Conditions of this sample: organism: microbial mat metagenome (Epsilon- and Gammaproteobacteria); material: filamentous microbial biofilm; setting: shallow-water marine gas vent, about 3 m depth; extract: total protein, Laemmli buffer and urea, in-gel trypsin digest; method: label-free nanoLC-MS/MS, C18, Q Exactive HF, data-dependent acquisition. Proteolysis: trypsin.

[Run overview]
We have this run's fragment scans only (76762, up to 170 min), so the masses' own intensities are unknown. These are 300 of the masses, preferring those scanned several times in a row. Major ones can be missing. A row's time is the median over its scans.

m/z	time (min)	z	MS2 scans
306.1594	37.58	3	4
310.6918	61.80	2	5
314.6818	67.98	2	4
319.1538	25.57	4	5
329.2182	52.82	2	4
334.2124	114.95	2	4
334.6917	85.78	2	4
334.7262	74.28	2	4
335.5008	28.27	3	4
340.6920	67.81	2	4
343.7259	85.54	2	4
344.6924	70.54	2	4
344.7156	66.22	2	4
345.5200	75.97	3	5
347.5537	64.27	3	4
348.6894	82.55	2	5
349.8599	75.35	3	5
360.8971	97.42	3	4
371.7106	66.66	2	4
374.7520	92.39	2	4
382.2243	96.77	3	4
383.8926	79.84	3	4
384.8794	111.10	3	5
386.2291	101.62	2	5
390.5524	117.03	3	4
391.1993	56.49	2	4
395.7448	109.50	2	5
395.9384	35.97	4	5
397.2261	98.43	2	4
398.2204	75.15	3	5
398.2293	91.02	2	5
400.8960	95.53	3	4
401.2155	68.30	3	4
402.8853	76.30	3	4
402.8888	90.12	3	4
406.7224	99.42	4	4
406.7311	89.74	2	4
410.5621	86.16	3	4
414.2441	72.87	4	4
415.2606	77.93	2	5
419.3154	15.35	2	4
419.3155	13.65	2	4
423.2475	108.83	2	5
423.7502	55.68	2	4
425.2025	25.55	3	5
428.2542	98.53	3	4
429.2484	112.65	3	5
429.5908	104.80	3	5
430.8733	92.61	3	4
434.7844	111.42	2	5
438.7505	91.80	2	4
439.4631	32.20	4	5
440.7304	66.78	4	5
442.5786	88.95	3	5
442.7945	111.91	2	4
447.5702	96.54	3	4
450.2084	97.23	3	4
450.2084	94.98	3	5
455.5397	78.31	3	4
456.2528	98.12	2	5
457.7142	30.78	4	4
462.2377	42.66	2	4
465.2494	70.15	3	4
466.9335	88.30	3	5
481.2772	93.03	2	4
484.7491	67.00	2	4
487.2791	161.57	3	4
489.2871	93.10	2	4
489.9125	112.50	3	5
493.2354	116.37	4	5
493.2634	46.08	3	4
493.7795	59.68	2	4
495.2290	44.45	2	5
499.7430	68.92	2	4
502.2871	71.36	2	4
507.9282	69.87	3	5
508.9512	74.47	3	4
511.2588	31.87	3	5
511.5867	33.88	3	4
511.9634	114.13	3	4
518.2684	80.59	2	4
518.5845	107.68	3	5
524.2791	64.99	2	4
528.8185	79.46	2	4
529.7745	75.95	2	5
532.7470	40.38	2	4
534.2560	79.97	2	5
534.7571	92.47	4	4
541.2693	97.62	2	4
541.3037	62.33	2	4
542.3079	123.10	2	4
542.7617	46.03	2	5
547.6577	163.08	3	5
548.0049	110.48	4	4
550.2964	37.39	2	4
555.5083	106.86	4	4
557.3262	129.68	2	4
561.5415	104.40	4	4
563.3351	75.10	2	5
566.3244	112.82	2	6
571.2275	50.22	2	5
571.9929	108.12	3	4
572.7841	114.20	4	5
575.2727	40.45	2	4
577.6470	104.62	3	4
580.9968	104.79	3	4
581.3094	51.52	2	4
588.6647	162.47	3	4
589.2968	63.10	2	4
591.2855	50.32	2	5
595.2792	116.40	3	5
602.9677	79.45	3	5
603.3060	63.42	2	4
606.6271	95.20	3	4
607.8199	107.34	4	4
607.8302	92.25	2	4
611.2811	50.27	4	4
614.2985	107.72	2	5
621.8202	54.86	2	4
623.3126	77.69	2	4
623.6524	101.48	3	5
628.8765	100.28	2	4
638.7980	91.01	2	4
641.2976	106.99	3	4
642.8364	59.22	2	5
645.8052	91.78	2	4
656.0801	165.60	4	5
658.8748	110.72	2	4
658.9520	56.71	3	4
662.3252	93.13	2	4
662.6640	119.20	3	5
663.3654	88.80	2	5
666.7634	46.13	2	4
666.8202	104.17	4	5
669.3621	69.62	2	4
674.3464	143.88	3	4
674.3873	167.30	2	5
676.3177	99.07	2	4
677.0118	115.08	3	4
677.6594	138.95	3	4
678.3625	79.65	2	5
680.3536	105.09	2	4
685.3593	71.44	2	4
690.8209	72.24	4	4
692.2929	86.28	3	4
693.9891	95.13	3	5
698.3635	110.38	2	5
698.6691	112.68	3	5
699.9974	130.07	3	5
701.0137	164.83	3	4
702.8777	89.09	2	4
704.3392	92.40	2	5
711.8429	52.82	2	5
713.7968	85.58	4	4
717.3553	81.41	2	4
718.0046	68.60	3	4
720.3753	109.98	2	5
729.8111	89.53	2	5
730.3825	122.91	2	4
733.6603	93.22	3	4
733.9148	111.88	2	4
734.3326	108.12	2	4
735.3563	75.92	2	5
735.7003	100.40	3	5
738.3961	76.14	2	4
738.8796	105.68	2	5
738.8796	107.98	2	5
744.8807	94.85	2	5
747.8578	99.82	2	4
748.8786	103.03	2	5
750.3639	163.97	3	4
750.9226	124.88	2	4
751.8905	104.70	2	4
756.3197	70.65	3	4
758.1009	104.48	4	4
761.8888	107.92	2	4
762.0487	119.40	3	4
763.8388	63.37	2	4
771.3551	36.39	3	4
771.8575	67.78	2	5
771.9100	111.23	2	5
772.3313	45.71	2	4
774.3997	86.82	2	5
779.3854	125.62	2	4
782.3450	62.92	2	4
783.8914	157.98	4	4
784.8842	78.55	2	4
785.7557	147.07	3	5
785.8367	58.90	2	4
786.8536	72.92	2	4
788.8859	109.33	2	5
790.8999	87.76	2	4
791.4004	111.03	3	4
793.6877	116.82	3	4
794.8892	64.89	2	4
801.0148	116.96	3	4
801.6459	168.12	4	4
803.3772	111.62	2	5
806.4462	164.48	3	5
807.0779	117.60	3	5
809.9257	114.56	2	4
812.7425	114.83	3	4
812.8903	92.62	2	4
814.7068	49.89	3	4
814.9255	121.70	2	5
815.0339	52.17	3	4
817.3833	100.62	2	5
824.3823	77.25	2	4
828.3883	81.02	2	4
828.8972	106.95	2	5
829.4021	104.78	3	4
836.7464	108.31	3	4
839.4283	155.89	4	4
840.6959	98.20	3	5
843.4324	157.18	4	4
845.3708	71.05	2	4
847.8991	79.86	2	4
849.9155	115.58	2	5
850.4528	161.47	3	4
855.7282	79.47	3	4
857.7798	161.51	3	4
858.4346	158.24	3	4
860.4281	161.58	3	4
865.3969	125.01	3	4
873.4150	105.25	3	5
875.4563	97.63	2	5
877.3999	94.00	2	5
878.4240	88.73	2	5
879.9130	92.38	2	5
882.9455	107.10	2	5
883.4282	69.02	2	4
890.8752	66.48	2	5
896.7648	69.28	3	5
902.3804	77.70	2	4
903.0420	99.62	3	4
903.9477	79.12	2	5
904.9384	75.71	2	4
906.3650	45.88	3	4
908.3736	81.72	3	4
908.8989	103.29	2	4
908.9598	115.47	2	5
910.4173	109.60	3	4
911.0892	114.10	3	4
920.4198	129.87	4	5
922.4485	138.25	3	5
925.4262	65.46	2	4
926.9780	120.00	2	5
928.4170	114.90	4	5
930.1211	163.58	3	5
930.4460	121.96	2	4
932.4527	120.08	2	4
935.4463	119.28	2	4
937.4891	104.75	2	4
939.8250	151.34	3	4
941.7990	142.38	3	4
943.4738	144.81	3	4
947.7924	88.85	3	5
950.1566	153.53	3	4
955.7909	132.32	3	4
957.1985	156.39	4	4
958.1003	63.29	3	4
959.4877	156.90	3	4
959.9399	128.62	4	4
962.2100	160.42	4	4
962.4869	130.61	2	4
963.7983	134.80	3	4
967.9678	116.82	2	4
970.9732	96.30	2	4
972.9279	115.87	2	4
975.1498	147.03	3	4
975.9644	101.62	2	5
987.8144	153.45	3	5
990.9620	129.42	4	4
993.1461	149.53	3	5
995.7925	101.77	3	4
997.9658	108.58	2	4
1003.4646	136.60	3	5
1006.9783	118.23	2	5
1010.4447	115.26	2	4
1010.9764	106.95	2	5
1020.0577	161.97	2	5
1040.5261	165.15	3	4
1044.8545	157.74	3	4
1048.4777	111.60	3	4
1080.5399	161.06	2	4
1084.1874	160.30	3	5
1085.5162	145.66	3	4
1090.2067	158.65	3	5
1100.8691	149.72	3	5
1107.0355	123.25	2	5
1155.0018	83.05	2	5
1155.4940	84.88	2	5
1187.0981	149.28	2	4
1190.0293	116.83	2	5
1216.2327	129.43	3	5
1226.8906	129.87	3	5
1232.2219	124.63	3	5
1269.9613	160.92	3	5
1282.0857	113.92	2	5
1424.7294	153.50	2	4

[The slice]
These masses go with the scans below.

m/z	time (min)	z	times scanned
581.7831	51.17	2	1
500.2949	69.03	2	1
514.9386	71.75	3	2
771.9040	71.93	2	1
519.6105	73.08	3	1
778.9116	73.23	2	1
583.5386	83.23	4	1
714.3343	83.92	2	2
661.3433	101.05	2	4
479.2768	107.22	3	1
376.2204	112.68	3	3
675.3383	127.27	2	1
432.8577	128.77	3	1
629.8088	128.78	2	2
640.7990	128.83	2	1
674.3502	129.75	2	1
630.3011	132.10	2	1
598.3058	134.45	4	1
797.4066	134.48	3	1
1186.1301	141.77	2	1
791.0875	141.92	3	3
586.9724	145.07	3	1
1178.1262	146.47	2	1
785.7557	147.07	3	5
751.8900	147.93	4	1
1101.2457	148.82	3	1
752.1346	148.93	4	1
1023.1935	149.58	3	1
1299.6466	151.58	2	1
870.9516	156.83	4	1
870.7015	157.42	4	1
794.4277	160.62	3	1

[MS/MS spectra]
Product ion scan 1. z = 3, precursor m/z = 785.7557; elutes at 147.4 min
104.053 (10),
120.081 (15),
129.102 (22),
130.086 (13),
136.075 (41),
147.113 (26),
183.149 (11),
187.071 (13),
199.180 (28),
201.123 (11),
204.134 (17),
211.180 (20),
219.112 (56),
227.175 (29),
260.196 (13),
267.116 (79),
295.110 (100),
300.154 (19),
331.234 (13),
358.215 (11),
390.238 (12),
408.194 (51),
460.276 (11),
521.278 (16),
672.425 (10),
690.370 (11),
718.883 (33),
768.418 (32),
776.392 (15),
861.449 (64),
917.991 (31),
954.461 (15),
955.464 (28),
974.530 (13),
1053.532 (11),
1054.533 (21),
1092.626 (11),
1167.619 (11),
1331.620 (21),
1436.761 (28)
Peak annotations:
imm. M 104.05
y1-H2O 129.10
y1-NH3 130.09
imm. Y 136.08
y1 147.11
internal GE 187.07
internal IL-CO 199.18
internal IL 227.18
y2 260.20
a2 267.12
b2 295.11
internal LGE 300.15
y3 331.23
internal MIL 358.22
b3 408.19
y4 460.28
b4 521.28
y6 672.43
y12++ 690.37
y13++ 718.88
y14++ 768.42
y16++ 861.45
y17++ 917.99
y18++ 974.53
y9 1092.63
y13 1436.76
Candidates, best first:
  YMILLGEVGGTEEYKVIEAIK 99%

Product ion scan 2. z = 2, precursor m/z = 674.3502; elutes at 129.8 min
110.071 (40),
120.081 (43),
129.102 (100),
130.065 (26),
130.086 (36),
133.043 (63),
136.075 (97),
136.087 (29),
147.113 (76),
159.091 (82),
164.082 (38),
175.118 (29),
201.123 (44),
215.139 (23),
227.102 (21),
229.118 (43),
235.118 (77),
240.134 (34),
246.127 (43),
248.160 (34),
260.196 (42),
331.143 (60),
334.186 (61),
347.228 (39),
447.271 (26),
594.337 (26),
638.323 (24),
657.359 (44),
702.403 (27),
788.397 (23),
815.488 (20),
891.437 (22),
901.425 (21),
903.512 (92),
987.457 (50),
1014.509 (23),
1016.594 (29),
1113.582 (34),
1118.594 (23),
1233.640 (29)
Peak annotations:
imm. H 110.07
imm. F 120.08
y1-H2O 129.10
y1-NH3 130.09
imm. Y 136.08
a1 136.09
y1 147.11
b1 164.08
internal DL-CO 201.12
internal LT 215.14
internal DL 229.12
b2 235.12
y2 248.16
b3 334.19
b4 447.27
b5 594.34
y7 901.43
b8 987.46
y8 1014.51
y9 1113.58
Candidates, best first:
  [+26.0157]-HAVIFYDDLTK 85%

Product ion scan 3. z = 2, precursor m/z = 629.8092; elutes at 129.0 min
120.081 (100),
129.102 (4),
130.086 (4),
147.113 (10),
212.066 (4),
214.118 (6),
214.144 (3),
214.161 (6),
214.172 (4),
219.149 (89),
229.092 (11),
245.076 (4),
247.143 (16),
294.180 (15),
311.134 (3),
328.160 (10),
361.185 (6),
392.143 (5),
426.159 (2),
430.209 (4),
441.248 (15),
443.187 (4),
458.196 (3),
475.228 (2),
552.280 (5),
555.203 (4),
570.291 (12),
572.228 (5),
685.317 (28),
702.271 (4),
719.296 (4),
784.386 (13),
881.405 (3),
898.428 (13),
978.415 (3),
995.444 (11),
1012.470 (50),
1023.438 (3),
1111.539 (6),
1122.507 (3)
Peak annotations:
imm. F 120.08
y1-H2O 129.10
y1-NH3 130.09
y1 147.11
internal VN 214.12
a2 219.15
internal NN 229.09
internal DE 245.08
b2 247.14
y2 294.18
internal VNN 328.16
b3 361.19
internal DEF 392.14
y3 441.25
internal NNVD 443.19
b4 475.23
y4-H2O 552.28
y4 570.29
y5 685.32
y6 784.39
y7-NH3 881.41
y7 898.43
y8-NH3 995.44
y8 1012.47
y9 1111.54
Candidates, best first:
  FVNNVDEFFK 99%

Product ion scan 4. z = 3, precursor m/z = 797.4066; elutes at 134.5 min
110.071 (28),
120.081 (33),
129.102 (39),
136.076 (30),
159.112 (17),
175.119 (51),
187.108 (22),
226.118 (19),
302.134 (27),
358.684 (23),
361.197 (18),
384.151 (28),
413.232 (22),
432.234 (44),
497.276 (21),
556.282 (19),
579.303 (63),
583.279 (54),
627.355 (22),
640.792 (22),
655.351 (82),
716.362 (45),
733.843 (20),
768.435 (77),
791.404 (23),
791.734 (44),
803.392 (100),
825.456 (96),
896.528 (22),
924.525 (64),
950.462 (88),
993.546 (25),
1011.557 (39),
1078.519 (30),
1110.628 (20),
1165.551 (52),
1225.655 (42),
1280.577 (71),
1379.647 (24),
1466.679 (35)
Peak annotations:
imm. H 110.07
imm. F 120.08
internal VS-CO 159.11
y1 175.12
internal VS 187.11
internal SVD 302.13
y5++ 358.68
y2 361.20
b8++ 413.23
y3 432.23
b10-H2O++ 497.28
b5 556.28
y4 579.30
y9++ 583.28
a6 627.36
y10++ 640.79
b6 655.35
y5 716.36
y12++ 733.84
b7 768.44
precursor-H2O+++ 791.40
precursor-NH3+++ 791.73
y6 803.39
b8 825.46
a9 896.53
b9 924.53
y7 950.46
b10-H2O 993.55
b10 1011.56
y8 1078.52
b11 1110.63
y9 1165.55
b12 1225.66
y10 1280.58
y11 1379.65
y12 1466.68
Candidates, best first:
  ERGVNVIGVSVDSQFSHFAWR 99%

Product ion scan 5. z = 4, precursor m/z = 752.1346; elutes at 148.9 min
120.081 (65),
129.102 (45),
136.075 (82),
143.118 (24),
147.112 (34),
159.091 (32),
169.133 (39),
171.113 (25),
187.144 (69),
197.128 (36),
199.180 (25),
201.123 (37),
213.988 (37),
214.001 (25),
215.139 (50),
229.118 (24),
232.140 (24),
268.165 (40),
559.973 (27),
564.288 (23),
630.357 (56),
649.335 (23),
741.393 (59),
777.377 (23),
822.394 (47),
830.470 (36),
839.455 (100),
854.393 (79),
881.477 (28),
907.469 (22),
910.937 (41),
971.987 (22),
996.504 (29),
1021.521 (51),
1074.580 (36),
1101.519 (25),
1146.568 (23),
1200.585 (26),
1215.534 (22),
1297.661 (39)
Peak annotations:
imm. Y 136.08
imm. W 159.09
y2 232.14
internal GLP 268.17
y15+++ 559.97
b5 564.29
y11++ 649.34
y13++ 741.39
y15++ 839.46
y7 881.48
y8 996.50
b12 1215.53
y11 1297.66
Candidates, best first:
  AQHQVN[+0.9840]YASTGGLPVALTTVDHLVNWGR 75%

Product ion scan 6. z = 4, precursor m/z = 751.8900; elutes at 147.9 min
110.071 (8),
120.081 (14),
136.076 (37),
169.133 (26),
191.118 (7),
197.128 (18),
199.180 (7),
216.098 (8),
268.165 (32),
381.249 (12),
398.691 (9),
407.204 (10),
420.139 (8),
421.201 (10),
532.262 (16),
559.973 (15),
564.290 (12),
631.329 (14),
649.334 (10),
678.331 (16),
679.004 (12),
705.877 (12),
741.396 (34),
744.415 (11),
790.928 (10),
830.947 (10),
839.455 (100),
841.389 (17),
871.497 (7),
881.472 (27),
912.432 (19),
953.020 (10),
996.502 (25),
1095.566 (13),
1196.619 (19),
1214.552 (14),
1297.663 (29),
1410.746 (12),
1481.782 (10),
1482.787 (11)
Peak annotations:
imm. H 110.07
imm. Y 136.08
internal PV-CO 169.13
internal PV 197.13
internal TGG 216.10
internal GLP 268.17
internal LPVA 381.25
b7++ 421.20
y4 532.26
y15+++ 559.97
b5 564.29
y5 631.33
y11++ 649.33
b6 678.33
y12++ 705.88
y13++ 741.40
y6 744.42
y14++ 790.93
y15-NH3++ 830.95
y15++ 839.46
b7 841.39
y7 881.47
b8 912.43
y18++ 953.02
y8 996.50
y9 1095.57
y10 1196.62
b12 1214.55
y11 1297.66
y12 1410.75
y13 1481.78
y13 isotope 1482.79
Candidates, best first:
  AQHQVNYASTGGLPVALTTVDHLVNWGR 99%

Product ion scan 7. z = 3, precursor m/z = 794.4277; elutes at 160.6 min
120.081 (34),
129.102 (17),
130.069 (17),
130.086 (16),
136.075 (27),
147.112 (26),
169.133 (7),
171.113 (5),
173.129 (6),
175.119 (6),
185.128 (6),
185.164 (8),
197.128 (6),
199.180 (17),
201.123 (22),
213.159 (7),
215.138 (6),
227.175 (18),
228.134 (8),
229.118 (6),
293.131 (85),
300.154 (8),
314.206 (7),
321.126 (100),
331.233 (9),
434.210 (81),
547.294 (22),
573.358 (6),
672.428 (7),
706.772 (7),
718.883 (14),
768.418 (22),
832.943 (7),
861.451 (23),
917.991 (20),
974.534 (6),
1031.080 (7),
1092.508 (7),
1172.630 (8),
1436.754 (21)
Compared with scan 1, the neutral mass is about 26.02 Da heavier. Shared peaks include that scan's y3, y6, y13, y13++, y14++, y16++, y17++ and y18++. Moved by the same mass: that scan's b2 to 321.13, b3 to 434.21, b4 to 547.29.
Peak annotations:
y1-H2O 129.10
y1-NH3 130.09
imm. Y 136.08
y1 147.11
internal LG 171.11
internal AI 185.13
internal VI-CO 185.16
internal IL-CO 199.18
internal EV-CO 201.12
internal VI 213.16
internal IL 227.18
internal EV 229.12
a2 293.13
internal LGE 300.15
y3-NH3 314.21
b2 321.13
y3 331.23
b3 434.21
b4 547.29
y5 573.36
y6 672.43
y13++ 718.88
y14++ 768.42
y15++ 832.94
y16++ 861.45
y17++ 917.99
y18++ 974.53
y19++ 1031.08
y13 1436.75
Candidates, best first:
  [+26.0157]-YMILLGEVGGTEEYKVIEAIK 85%

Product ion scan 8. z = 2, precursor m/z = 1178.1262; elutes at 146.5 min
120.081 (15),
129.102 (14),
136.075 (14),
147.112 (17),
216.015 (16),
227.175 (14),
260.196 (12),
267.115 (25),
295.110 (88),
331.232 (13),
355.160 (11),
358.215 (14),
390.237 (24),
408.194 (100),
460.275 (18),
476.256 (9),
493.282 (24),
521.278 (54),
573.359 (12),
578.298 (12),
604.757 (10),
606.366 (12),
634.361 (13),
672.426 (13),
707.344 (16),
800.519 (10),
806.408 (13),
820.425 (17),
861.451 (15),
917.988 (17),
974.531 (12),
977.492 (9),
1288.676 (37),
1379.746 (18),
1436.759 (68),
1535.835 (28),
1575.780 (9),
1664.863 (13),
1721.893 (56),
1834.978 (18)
Same neutral mass as scan 1, at another charge. Shared peaks include scan 1's y2, y3, y4, y6, y13, y16++, y17++ and y18++.
Peak annotations:
y1-H2O 129.10
imm. Y 136.08
y1 147.11
internal IL 227.18
y2 260.20
a2 267.12
b2 295.11
y3 331.23
internal MIL 358.22
b3 408.19
y4 460.28
a4 493.28
b4 521.28
y5 573.36
a5 606.37
b5 634.36
y6 672.43
y7 800.52
b7 820.43
y16++ 861.45
y17++ 917.99
y18++ 974.53
y12 1379.75
y13 1436.76
y14 1535.84
y15 1664.86
y16 1721.89
y17 1834.98
Candidates, best first:
  YMILLGEVGGTEEYKVIEAIK 99%

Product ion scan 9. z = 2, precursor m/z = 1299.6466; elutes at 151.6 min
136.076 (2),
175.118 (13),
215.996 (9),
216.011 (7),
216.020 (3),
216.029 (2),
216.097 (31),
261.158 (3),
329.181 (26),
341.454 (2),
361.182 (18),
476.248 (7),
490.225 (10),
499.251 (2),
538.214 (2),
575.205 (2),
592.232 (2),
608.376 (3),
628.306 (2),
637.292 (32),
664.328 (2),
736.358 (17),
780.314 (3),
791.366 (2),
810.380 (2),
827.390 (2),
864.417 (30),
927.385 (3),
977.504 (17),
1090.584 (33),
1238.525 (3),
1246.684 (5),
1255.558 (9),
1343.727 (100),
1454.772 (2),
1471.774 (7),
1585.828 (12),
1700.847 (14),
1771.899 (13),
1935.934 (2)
Peak annotations:
imm. Y 136.08
y1 175.12
b3 329.18
y3 361.18
b4 476.25
y4 490.23
internal PGVLIQ 608.38
y5 637.29
b6 664.33
y6 736.36
b7 827.39
y7 864.42
y8 977.50
y9 1090.58
b11-NH3 1238.53
y11 1246.68
b11 1255.56
y12 1343.73
y13-NH3 1454.77
y13 1471.77
y14 1585.83
y15 1700.85
y16 1771.90
Candidates, best first:
  TQVFSTYADNQPGVLIQVFEGER 99%

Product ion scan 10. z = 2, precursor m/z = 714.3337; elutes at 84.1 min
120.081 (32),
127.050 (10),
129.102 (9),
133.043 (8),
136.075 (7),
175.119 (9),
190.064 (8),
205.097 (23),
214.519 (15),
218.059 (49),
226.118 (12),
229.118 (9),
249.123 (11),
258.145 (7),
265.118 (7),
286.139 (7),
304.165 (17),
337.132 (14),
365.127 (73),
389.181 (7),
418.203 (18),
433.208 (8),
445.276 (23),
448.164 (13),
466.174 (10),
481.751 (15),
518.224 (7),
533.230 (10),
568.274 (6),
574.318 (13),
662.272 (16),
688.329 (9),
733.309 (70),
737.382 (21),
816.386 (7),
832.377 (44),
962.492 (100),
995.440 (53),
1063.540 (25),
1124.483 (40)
Peak annotations:
imm. F 120.08
y1-H2O 129.10
a1 133.04
imm. Y 136.08
a2 190.06
internal GF 205.10
b2 218.06
internal PQ 226.12
internal FT 249.12
y2-NH3 258.15
a3 337.13
b3 365.13
internal PQY 389.18
y4 445.28
b4-H2O 448.16
b4 466.17
y8++ 481.75
internal PQYE 518.22
y5 574.32
internal PQYEGL 688.33
y6 737.38
y8 962.49
y9 1063.54
Candidates, best first:
  C[+57.0215]GFTPQYEGLQK 99%

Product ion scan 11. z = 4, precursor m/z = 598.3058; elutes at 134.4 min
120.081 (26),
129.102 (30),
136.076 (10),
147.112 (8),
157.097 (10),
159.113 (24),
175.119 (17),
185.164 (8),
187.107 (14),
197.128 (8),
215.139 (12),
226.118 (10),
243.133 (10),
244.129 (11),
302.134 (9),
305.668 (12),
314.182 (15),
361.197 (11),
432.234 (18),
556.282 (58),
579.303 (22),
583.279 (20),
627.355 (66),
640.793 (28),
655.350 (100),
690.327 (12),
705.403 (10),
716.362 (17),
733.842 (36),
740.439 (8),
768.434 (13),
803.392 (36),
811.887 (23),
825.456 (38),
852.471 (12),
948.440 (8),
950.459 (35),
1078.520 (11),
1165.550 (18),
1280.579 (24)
The same neutral mass as scan 4, at another charge and at about the same time. The peaks in common include scan 4's y6, y7, y8, y9, y9++, y10, y10++ and y12++.
Peak annotations:
imm. F 120.08
internal GV-CO 129.10
internal GV 157.10
internal VS-CO 159.11
y1 175.12
internal VS 187.11
internal GVS-H2O 226.12
internal GVS 244.13
internal SVD 302.13
y2 361.20
y3 432.23
b5 556.28
y4 579.30
y9++ 583.28
a6 627.36
y10++ 640.79
b6 655.35
y11++ 690.33
y5 716.36
y12++ 733.84
a7 740.44
b7 768.43
y6 803.39
y14++ 811.89
b8 825.46
y7 950.46
y8 1078.52
y9 1165.55
y10 1280.58
Candidates, best first:
  ERGVNVIGVSVDSQFSHFAWR 99%

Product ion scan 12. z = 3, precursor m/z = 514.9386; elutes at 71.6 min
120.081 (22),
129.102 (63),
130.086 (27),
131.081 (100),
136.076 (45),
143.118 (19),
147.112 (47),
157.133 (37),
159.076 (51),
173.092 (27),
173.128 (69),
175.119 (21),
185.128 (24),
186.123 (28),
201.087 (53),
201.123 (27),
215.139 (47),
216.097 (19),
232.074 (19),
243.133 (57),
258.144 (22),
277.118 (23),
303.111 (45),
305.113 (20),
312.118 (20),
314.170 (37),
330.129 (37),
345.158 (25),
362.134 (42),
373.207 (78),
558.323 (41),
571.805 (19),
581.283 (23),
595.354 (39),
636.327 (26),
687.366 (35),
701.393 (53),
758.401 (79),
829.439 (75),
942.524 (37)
Peak annotations:
y1-H2O 129.10
y1-NH3 130.09
a2 131.08
y1 147.11
internal AI-CO 157.13
b2 159.08
internal EA-CO 173.09
internal AI 185.13
internal GK 186.12
internal EA 201.09
internal IE-CO 215.14
internal IE 243.13
y2-H2O 258.14
internal EAE-H2O 312.12
internal AIE 314.17
internal EAE 330.13
y3 373.21
y5 558.32
y11++ 571.81
y12++ 636.33
y6 687.37
y7 758.40
y8 829.44
y9 942.52
Candidates, best first:
  SAIEAELAAEGKPEK 99%

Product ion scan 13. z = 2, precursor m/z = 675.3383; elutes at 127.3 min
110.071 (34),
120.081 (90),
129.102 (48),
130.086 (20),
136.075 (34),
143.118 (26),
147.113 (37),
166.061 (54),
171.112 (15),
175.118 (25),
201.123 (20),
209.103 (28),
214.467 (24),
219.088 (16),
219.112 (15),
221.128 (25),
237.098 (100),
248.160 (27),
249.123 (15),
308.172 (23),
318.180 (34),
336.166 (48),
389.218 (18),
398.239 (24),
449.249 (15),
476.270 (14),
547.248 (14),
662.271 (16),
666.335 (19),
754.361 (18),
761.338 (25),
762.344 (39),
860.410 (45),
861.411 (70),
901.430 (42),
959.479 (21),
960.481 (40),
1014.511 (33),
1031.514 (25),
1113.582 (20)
Relative to scan 2, this peptide measures about 1.98 Da heavier. The peaks in common include that scan's y1, y2, y7, y8 and y9. Moved by the same mass: that scan's b1 to 166.06, b2 to 237.10, b3 to 336.17, b4 to 449.25.
Peak annotations:
imm. H 110.07
imm. F 120.08
y1-H2O 129.10
y1-NH3 130.09
imm. Y 136.08
internal AV-CO 143.12
y1 147.11
b1 166.06
internal AV 171.11
a2 209.10
b2-H2O 219.09
b2 237.10
y2 248.16
a3 308.17
b3 336.17
b4 449.25
y4 476.27
precursor-H2O++ 666.34
y6 754.36
y7 901.43
y8 1014.51
y9 1113.58
Candidates, best first:
  [+27.9949]-HAVIFYDDLTK 90%

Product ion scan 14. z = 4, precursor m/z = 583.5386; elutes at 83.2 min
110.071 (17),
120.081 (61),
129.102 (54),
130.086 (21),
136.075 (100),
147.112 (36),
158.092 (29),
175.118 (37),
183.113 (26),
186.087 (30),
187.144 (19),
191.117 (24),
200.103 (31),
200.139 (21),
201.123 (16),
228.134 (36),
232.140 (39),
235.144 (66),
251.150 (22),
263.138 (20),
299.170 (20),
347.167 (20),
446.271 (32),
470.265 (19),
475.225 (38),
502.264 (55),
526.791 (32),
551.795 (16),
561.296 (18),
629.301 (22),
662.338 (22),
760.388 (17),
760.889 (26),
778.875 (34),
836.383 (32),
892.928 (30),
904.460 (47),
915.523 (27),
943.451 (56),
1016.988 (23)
Peak annotations: nothing assigned
Candidates, best first: none found

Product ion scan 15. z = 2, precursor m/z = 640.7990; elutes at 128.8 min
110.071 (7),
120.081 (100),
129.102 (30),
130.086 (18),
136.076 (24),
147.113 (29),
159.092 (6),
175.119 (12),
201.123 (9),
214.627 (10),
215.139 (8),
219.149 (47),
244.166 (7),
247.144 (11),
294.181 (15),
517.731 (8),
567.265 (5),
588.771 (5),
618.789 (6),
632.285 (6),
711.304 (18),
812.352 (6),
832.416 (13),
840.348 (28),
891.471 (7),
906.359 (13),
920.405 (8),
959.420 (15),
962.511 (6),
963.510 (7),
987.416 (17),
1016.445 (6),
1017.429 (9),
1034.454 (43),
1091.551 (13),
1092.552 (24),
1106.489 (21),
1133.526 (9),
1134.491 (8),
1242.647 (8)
Compared with scan 3, the neutral mass is about 21.98 Da heavier. The peaks in common include scan 3's b2, y1 and y2. Moved by the same mass: that scan's y7 to 920.41, y8 to 1034.45, y9 to 1133.53.
Peak annotations:
imm. F 120.08
y1-H2O 129.10
y1-NH3 130.09
y1 147.11
a2 219.15
b2 247.14
y2 294.18
y8++ 517.73
y9++ 567.27
precursor-NH3++ 632.29
b6 711.30
a7 812.35
b7 840.35
y7 920.41
a8 959.42
b8 987.42
y8-H2O 1016.45
y8-NH3 1017.43
y8 1034.45
a9 1106.49
y9 1133.53
b9 1134.49
Candidates, best first:
  FVNNVDEFFK and a sodium ion in place of a proton (+21.982 Da), position not fixed by the fragments 90%

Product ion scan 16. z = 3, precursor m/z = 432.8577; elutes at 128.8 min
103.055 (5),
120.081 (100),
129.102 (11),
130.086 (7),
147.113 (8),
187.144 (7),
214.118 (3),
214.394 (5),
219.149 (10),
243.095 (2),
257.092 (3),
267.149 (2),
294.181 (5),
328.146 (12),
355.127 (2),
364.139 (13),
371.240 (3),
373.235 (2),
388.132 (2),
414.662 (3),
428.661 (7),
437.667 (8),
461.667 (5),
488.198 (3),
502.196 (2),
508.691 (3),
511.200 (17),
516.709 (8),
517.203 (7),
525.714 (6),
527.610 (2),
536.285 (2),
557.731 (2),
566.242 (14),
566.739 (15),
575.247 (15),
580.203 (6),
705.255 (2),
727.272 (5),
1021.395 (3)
Compared with scan 15, the neutral mass is about 15.97 Da heavier. Recurring here: scan 15's y1 and y2. Moved by the same mass, divided by the ion's charge: scan 15's b6 to 727.27, y8++ to 525.71, y9++ to 575.25.
Peak annotations:
imm. F 120.08
y1-H2O 129.10
y1-NH3 130.09
y1 147.11
internal VN 214.12
a2 219.15
y2 294.18
y8-H2O++ 516.71
y8-NH3++ 517.20
y8++ 525.71
y9-H2O++ 566.24
y9-NH3++ 566.74
y9++ 575.25
y5-H2O 705.26
b6 727.27
Candidates, best first:
  FVNNVDEFFK with a calcium ion in place of two protons (+37.947 Da); the site is not settled 90%

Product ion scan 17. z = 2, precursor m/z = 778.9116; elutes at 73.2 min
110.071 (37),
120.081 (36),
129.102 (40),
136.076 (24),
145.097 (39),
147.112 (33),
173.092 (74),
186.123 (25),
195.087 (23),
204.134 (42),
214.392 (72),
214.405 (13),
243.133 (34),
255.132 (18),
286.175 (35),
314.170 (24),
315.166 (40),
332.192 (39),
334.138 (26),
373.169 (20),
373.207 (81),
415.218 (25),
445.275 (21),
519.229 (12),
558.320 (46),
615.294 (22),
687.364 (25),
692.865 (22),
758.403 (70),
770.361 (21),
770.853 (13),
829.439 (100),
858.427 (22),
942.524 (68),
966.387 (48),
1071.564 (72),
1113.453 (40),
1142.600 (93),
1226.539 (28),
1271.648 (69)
Peak annotations: nothing assigned
Candidates, best first: unidentified

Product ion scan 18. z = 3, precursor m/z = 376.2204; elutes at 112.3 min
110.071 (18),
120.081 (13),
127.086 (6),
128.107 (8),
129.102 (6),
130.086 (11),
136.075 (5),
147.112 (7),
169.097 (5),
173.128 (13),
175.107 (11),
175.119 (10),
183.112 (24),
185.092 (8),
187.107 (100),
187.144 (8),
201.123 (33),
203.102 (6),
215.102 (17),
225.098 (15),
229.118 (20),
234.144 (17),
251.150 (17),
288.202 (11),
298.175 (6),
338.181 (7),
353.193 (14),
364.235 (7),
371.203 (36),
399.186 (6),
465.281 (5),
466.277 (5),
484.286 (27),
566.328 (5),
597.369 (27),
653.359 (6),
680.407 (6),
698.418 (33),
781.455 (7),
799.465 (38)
Peak annotations:
imm. H 110.07
y1-H2O 129.10
y1-NH3 130.09
y1 147.11
internal TT-CO 175.11
internal TT-H2O 185.09
internal DV-CO 187.11
a2 201.12
internal TT 203.10
internal DV 215.10
internal HS 225.10
b2 229.12
y2 234.14
internal LH 251.15
internal LHS 338.18
y3-H2O 353.19
internal LLH 364.24
y3 371.20
internal TLLH 465.28
y4-H2O 466.28
y4 484.29
y5 597.37
y6-H2O 680.41
y6 698.42
y7-H2O 781.46
y7 799.47
Candidates, best first:
  LDVTTLLHSK 99%

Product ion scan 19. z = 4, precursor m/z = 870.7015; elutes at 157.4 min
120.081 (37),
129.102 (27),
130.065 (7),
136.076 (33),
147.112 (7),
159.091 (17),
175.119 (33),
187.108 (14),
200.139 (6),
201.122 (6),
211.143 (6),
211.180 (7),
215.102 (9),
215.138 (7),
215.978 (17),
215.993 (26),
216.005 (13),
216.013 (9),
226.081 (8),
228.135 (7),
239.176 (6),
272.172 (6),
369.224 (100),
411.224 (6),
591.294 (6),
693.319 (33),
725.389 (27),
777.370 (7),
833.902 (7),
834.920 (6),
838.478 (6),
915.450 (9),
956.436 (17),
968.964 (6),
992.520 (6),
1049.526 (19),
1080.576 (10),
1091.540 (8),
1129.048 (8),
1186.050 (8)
Peak annotations:
imm. Y 136.08
imm. W 159.09
y1 175.12
internal NL-CO 200.14
internal LS 201.12
internal TL 215.14
internal NL 228.14
y2 272.17
y3 369.22
y7-NH3++ 411.22
b10++ 591.29
y6 725.39
b12++ 777.37
b13++ 833.90
y7 838.48
b14++ 915.45
y9 1080.58
Candidates, best first:
  TKEELSNHLEWWLYTLQNLNQLQEVPPR at M+1 90%

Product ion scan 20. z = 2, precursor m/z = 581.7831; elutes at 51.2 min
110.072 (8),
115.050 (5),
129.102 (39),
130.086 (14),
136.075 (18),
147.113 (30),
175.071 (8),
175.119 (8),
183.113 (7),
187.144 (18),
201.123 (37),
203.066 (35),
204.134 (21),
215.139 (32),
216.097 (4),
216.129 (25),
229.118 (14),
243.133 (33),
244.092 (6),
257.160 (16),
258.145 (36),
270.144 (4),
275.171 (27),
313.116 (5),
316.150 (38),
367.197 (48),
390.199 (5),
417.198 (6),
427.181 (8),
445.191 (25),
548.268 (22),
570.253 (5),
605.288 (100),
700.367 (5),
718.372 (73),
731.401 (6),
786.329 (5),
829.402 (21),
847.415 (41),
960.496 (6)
Peak annotations:
internal GG 115.05
y1-H2O 129.10
y1-NH3 130.09
y1 147.11
a2 175.07
internal DI-CO 201.12
b2 203.07
internal IE-CO 215.14
internal GGT 216.10
internal DI 229.12
internal IE 243.13
internal DQ 244.09
y2-H2O 257.16
y2-NH3 258.15
y2 275.17
b3 316.15
y3 390.20
a4 417.20
b4-H2O 427.18
b4 445.19
y5 548.27
y6 605.29
y7-H2O 700.37
y7 718.37
y8-H2O 829.40
y8 847.42
y9 960.50
Candidates, best first:
  SDIEIGGTDQK 99%

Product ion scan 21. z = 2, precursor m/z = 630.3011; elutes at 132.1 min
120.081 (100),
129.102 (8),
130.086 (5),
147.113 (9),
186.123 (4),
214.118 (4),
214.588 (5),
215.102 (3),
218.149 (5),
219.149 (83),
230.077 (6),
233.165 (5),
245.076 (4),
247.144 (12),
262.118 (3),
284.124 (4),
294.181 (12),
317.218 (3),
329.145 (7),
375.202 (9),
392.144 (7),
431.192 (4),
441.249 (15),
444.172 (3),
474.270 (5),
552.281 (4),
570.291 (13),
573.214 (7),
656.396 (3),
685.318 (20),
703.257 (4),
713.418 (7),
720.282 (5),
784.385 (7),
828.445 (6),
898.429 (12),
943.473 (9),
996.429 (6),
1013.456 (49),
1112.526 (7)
Relative to scan 3, the neutral mass is about 0.98 Da heavier. Recurring here: that scan's b2, y1, y2, y3, y4, y5, y6 and y7. Shifted by that mass: that scan's y8 to 1013.46, y9 to 1112.53.
Peak annotations:
imm. F 120.08
y1-H2O 129.10
y1-NH3 130.09
y1 147.11
internal NV-CO 186.12
internal NV 214.12
internal VN[+0.9840] 215.10
a2 219.15
internal N[+0.9840]N 230.08
internal DE 245.08
b2 247.14
y2 294.18
internal VN[+0.9840]N 329.15
internal DEF 392.14
y3 441.25
internal N[+0.9840]NVD 444.17
y4-H2O 552.28
y4 570.29
y5 685.32
y6 784.39
y7 898.43
y8-NH3 996.43
y8 1013.46
y9 1112.53
Candidates, best first:
  FVN[+0.9840]NVDEFFK 98%

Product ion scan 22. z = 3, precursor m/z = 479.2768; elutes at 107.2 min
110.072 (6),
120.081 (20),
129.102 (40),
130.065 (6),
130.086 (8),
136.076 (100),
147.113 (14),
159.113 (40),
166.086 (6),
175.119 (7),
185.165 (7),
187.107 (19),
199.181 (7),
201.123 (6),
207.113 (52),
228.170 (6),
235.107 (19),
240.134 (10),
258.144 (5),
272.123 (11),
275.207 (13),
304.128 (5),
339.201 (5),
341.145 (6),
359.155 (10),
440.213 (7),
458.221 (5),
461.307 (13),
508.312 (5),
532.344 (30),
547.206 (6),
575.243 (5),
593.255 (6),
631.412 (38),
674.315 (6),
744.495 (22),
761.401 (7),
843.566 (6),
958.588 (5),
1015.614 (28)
Peak annotations:
y1-H2O 129.10
y1-NH3 130.09
imm. Y 136.08
y1 147.11
internal SV-CO 159.11
internal SV 187.11
a2 207.11
internal VK 228.17
b2 235.11
internal ASV-H2O 240.13
internal ASV 258.14
internal VGD 272.12
y2 275.21
b3-H2O 304.13
internal SVGD 359.16
y4 461.31
y10++ 508.31
y5 532.34
b6-H2O 575.24
b6 593.26
y6 631.41
b7-H2O 674.32
y7 744.50
y8 843.57
y9 958.59
y10 1015.61
Candidates, best first:
  YASVGDVIVASVKK 99%

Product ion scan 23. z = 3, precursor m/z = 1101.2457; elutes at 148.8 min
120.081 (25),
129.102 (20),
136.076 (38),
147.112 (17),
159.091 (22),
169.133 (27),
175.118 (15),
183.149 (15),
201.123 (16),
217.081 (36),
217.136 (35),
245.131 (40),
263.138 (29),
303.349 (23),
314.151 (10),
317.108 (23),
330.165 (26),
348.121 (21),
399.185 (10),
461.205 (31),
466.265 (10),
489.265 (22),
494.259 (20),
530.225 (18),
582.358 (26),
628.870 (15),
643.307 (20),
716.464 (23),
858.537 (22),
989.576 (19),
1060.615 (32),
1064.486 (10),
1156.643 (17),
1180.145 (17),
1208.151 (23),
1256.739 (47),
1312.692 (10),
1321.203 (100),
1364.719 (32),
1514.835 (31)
Peak annotations:
y1-H2O 129.10
imm. Y 136.08
y1 147.11
internal LS 201.12
b3-H2O 314.15
internal ELS 330.17
internal M[+15.9949]AE 348.12
b4 461.21
internal PEGPI 494.26
y13++ 628.87
b6-H2O 643.31
y7 716.46
y9 858.54
y10 989.58
y11 1060.62
y25++ 1208.15
y13 1256.74
y27-NH3++ 1312.69
y27++ 1321.20
y28++ 1364.72
y16 1514.84
Candidates, best first:
  IM[+15.9949]AELSPEGPIYQAGTLSGNPVAMAAGLASLKK 90%

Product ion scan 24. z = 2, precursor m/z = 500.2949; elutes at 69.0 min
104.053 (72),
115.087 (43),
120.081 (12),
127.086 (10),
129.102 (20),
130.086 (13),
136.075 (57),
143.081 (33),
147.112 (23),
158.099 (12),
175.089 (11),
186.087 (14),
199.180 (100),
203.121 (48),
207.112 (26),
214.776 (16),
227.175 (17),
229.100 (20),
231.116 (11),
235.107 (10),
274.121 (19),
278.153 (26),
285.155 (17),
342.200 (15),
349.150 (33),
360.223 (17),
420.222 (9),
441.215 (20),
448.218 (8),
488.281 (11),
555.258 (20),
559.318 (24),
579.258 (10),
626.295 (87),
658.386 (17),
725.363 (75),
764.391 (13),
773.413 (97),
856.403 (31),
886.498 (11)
Peak annotations:
y1-H2O 129.10
y1-NH3 130.09
y1 147.11
a2 199.18
b2 227.18
b3 342.20
y3 360.22
y4 488.28
y5 559.32
y6 658.39
y7 773.41
y8 886.50
Candidates, best first:
  LIDVAQNVK 99%

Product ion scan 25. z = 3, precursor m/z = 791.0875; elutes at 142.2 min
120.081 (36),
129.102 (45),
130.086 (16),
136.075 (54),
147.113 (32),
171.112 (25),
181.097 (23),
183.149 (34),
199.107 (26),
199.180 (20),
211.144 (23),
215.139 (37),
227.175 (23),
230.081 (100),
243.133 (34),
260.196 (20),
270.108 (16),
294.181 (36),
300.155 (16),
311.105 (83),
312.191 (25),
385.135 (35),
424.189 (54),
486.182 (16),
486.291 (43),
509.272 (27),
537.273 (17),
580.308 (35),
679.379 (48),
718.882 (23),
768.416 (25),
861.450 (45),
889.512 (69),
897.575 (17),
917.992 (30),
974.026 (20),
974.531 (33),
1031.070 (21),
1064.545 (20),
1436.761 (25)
Compared with scan 1, the neutral mass is about 16.00 Da heavier. Recurring here: that scan's y1, y2, y13, y13++, y14++, y16++, y17++ and y18++. Moved by the same mass: scan 1's b2 to 311.11, b3 to 424.19, b4 to 537.27.
Peak annotations:
y1-H2O 129.10
y1-NH3 130.09
imm. Y 136.08
y1 147.11
y2 260.20
internal LGE 300.16
b2 311.11
b3 424.19
b4 537.27
y13++ 718.88
y14++ 768.42
y16++ 861.45
y17++ 917.99
y18++ 974.53
y19++ 1031.07
y13 1436.76
Candidates, best first:
  YM[+15.9949]ILLGEVGGTEEYKVIEAIK 90%

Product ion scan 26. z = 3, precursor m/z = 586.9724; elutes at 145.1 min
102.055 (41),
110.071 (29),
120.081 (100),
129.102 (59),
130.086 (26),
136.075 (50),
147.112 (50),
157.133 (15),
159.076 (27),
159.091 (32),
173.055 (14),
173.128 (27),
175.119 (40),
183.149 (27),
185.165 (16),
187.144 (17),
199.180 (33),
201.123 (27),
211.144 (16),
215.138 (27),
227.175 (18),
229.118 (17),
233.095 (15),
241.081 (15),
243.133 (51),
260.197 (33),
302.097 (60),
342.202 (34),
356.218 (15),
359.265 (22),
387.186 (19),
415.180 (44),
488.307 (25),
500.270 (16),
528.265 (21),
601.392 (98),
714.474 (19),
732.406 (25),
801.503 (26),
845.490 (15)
Peak annotations:
imm. E 102.06
y1-H2O 129.10
y1-NH3 130.09
y1 147.11
b2 173.06
y2 260.20
b3 302.10
internal IEV 342.20
internal EII 356.22
y3 359.27
a4 387.19
b4 415.18
y4 488.31
a5 500.27
b5 528.27
y5 601.39
y6 714.47
y7 801.50
Candidates, best first:
  DGEIIEEGDSIIEVIK 99%

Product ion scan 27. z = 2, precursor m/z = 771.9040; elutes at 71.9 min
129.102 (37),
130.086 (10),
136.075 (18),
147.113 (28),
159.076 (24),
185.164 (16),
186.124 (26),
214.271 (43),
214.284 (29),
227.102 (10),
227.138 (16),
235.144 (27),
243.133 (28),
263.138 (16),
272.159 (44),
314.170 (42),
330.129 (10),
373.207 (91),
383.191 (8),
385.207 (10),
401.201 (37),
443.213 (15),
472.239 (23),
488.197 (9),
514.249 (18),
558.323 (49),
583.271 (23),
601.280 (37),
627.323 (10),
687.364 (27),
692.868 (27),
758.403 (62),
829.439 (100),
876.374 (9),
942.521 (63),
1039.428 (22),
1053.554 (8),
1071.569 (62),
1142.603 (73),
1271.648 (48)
Same neutral mass as scan 12, in a different charge state and at about the same time. The peaks in common include that scan's b2, y1, y3, y5, y6, y7, y8 and y9.
Peak annotations:
y1-H2O 129.10
y1-NH3 130.09
y1 147.11
b2 159.08
internal GK 186.12
internal PE 227.10
internal IE 243.13
b3 272.16
internal AIE 314.17
internal EAE 330.13
y3 373.21
b4-H2O 383.19
internal AIEA 385.21
b4 401.20
internal IEAE 443.21
b5 472.24
y5 558.32
b6-H2O 583.27
b6 601.28
y12-H2O++ 627.32
y6 687.36
y13++ 692.87
y7 758.40
y8 829.44
y9 942.52
y10-H2O 1053.55
y10 1071.57
y11 1142.60
y12 1271.65
Candidates, best first:
  SAIEAELAAEGKPEK 99%

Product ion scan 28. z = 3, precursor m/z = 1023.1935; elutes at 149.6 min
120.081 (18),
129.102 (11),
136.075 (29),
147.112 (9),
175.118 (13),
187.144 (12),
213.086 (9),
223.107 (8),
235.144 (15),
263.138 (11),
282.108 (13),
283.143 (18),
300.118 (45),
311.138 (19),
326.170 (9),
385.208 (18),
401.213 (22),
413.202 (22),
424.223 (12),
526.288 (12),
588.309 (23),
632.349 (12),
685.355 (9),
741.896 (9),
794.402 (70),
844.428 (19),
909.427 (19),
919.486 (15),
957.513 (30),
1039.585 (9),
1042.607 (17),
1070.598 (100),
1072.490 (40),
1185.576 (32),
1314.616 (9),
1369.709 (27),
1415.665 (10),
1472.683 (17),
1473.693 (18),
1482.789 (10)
Peak annotations:
y1-H2O 129.10
imm. Y 136.08
y1 147.11
internal PD 213.09
internal PSD-H2O 282.11
internal PSD 300.12
internal PDL 326.17
internal LPSD 413.20
internal PSDII 526.29
b5 632.35
b12++ 685.36
b13++ 741.90
y7 794.40
b7 844.43
y8 909.43
b8 957.51
a9 1042.61
b9 1070.60
y9 1072.49
y10 1185.58
y11 1314.62
b12 1369.71
y12 1415.67
y13 1472.68
y13 isotope 1473.69
b13 1482.79
Candidates, best first:
  RVQFTPDLLPSDIIGTEIYDPSTNTFK 99%

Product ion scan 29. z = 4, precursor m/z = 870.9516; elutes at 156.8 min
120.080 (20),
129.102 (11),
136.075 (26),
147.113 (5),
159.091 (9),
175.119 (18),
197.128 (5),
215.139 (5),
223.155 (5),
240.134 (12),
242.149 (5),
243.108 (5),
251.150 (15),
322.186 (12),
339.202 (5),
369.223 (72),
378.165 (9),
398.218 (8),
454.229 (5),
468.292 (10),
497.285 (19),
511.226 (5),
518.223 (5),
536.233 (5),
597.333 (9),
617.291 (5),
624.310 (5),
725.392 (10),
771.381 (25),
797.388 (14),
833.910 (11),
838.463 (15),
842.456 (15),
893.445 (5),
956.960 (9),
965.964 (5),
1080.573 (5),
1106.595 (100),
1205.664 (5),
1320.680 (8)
Peak annotations:
imm. Y 136.08
imm. W 159.09
y1 175.12
y3 369.22
internal QEVP 454.23
y4 468.29
y5 597.33
y6 725.39
b13++ 833.91
b15-H2O++ 956.96
b15++ 965.96
y9 1080.57
Candidates, best first:
  TKEELSNHLEWWLYTLQNLNQLQEVPPR at M+2 90%

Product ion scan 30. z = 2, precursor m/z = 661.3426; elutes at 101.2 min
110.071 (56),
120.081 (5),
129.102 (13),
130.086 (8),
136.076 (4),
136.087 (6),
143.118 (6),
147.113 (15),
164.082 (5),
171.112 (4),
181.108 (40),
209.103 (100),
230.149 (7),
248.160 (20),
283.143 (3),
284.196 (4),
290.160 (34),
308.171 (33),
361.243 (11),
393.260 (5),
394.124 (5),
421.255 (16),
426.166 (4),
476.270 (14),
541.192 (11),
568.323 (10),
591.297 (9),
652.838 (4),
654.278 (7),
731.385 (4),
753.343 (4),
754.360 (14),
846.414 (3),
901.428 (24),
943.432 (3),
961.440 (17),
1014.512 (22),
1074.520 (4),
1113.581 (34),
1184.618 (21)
Against scan 2, the neutral mass is about 26.02 Da lighter. Shared peaks include scan 2's y1, y2, y7, y8 and y9. Shifted by that mass: that scan's b2 to 209.10, b3 to 308.17, b4 to 421.26, b5 to 568.32, b8 to 961.44.
Peak annotations:
imm. H 110.07
imm. F 120.08
y1-H2O 129.10
y1-NH3 130.09
imm. Y 136.08
internal AV-CO 143.12
y1 147.11
internal AV 171.11
a2 181.11
b2 209.10
y2-H2O 230.15
y2 248.16
internal AVI 284.20
b3-H2O 290.16
b3 308.17
y3 361.24
a4 393.26
internal YDD 394.12
b4 421.26
internal FYD 426.17
y4 476.27
internal FYDD 541.19
b5 568.32
y5 591.30
b6 731.39
y6 754.36
b7 846.41
y7 901.43
b8-H2O 943.43
b8 961.44
y8 1014.51
b9 1074.52
y9 1113.58
y10 1184.62
Candidates, best first:
  HAVIFYDDLTK 99%

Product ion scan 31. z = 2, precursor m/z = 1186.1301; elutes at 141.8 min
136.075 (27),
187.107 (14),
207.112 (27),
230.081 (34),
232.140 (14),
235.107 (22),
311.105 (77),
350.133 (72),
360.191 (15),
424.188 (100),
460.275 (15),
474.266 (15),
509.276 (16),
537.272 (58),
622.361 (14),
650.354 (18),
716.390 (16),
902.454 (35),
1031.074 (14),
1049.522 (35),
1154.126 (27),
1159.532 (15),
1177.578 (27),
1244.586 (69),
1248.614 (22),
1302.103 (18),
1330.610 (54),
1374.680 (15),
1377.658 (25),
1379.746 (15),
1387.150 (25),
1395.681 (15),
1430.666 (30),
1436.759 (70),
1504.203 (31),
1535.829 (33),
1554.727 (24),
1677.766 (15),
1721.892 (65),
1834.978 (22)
The same neutral mass as scan 25, in a different charge state and at about the same time. Recurring here: that scan's b2, b3, b4, y13 and y19++.
Peak annotations:
imm. Y 136.08
b2 311.11
b3-CH4SO 360.19
b3 424.19
y4 460.28
a4 509.28
b4 537.27
a5 622.36
b5 650.35
y19++ 1031.07
b10 1049.52
precursor-CH4SO++ 1154.13
y12 1379.75
y13 1436.76
y14 1535.83
y16 1721.89
y17 1834.98
Candidates, best first:
  YM[+15.9949]ILLGEVGGTEEYKVIEAIK 90%

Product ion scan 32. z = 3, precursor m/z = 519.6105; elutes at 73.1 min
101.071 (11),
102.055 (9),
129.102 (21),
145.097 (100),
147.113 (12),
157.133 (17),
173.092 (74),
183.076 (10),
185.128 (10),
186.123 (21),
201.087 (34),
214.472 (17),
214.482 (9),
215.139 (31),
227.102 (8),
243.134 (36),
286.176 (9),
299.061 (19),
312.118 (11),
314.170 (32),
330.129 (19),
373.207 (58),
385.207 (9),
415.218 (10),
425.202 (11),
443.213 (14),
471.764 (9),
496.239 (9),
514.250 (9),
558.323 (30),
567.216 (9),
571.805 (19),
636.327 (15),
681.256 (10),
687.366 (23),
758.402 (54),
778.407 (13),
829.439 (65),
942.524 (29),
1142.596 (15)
Peak annotations: nothing assigned
Candidates, best first: no reliable match

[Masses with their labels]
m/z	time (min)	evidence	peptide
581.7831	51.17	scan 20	SDIEIGGTDQK
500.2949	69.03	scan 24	LIDVAQNVK
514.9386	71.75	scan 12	SAIEAELAAEGKPEK
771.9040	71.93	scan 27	SAIEAELAAEGKPEK
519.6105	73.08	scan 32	unlabelled
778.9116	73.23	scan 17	unlabelled
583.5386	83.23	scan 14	unlabelled
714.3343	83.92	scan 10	C[+57.0215]GFTPQYEGLQK
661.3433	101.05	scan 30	HAVIFYDDLTK
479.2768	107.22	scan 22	YASVGDVIVASVKK
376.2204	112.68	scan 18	LDVTTLLHSK
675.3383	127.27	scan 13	[+27.9949]-HAVIFYDDLTK
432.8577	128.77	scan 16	FVNNVDEFFK plus a calcium ion in place of two protons (+37.947 Da), site not determined
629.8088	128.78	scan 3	FVNNVDEFFK
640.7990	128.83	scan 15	FVNNVDEFFK, carrying a sodium ion in place of a proton (+21.982 Da) at an undetermined site
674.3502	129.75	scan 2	[+26.0157]-HAVIFYDDLTK
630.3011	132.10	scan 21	FVN[+0.9840]NVDEFFK
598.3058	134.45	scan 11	ERGVNVIGVSVDSQFSHFAWR
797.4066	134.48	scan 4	ERGVNVIGVSVDSQFSHFAWR
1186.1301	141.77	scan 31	YM[+15.9949]ILLGEVGGTEEYKVIEAIK
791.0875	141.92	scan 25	YM[+15.9949]ILLGEVGGTEEYKVIEAIK
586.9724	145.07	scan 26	DGEIIEEGDSIIEVIK
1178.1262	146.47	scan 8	YMILLGEVGGTEEYKVIEAIK
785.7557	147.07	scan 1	YMILLGEVGGTEEYKVIEAIK
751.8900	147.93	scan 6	AQHQVNYASTGGLPVALTTVDHLVNWGR
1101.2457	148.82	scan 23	IM[+15.9949]AELSPEGPIYQAGTLSGNPVAMAAGLASLKK
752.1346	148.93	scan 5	AQHQVN[+0.9840]YASTGGLPVALTTVDHLVNWGR (uncertain)
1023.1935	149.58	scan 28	RVQFTPDLLPSDIIGTEIYDPSTNTFK
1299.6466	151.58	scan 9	TQVFSTYADNQPGVLIQVFEGER
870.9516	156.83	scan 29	TKEELSNHLEWWLYTLQNLNQLQEVPPR at M+2
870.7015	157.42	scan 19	TKEELSNHLEWWLYTLQNLNQLQEVPPR at M+1
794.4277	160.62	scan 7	[+26.0157]-YMILLGEVGGTEEYKVIEAIK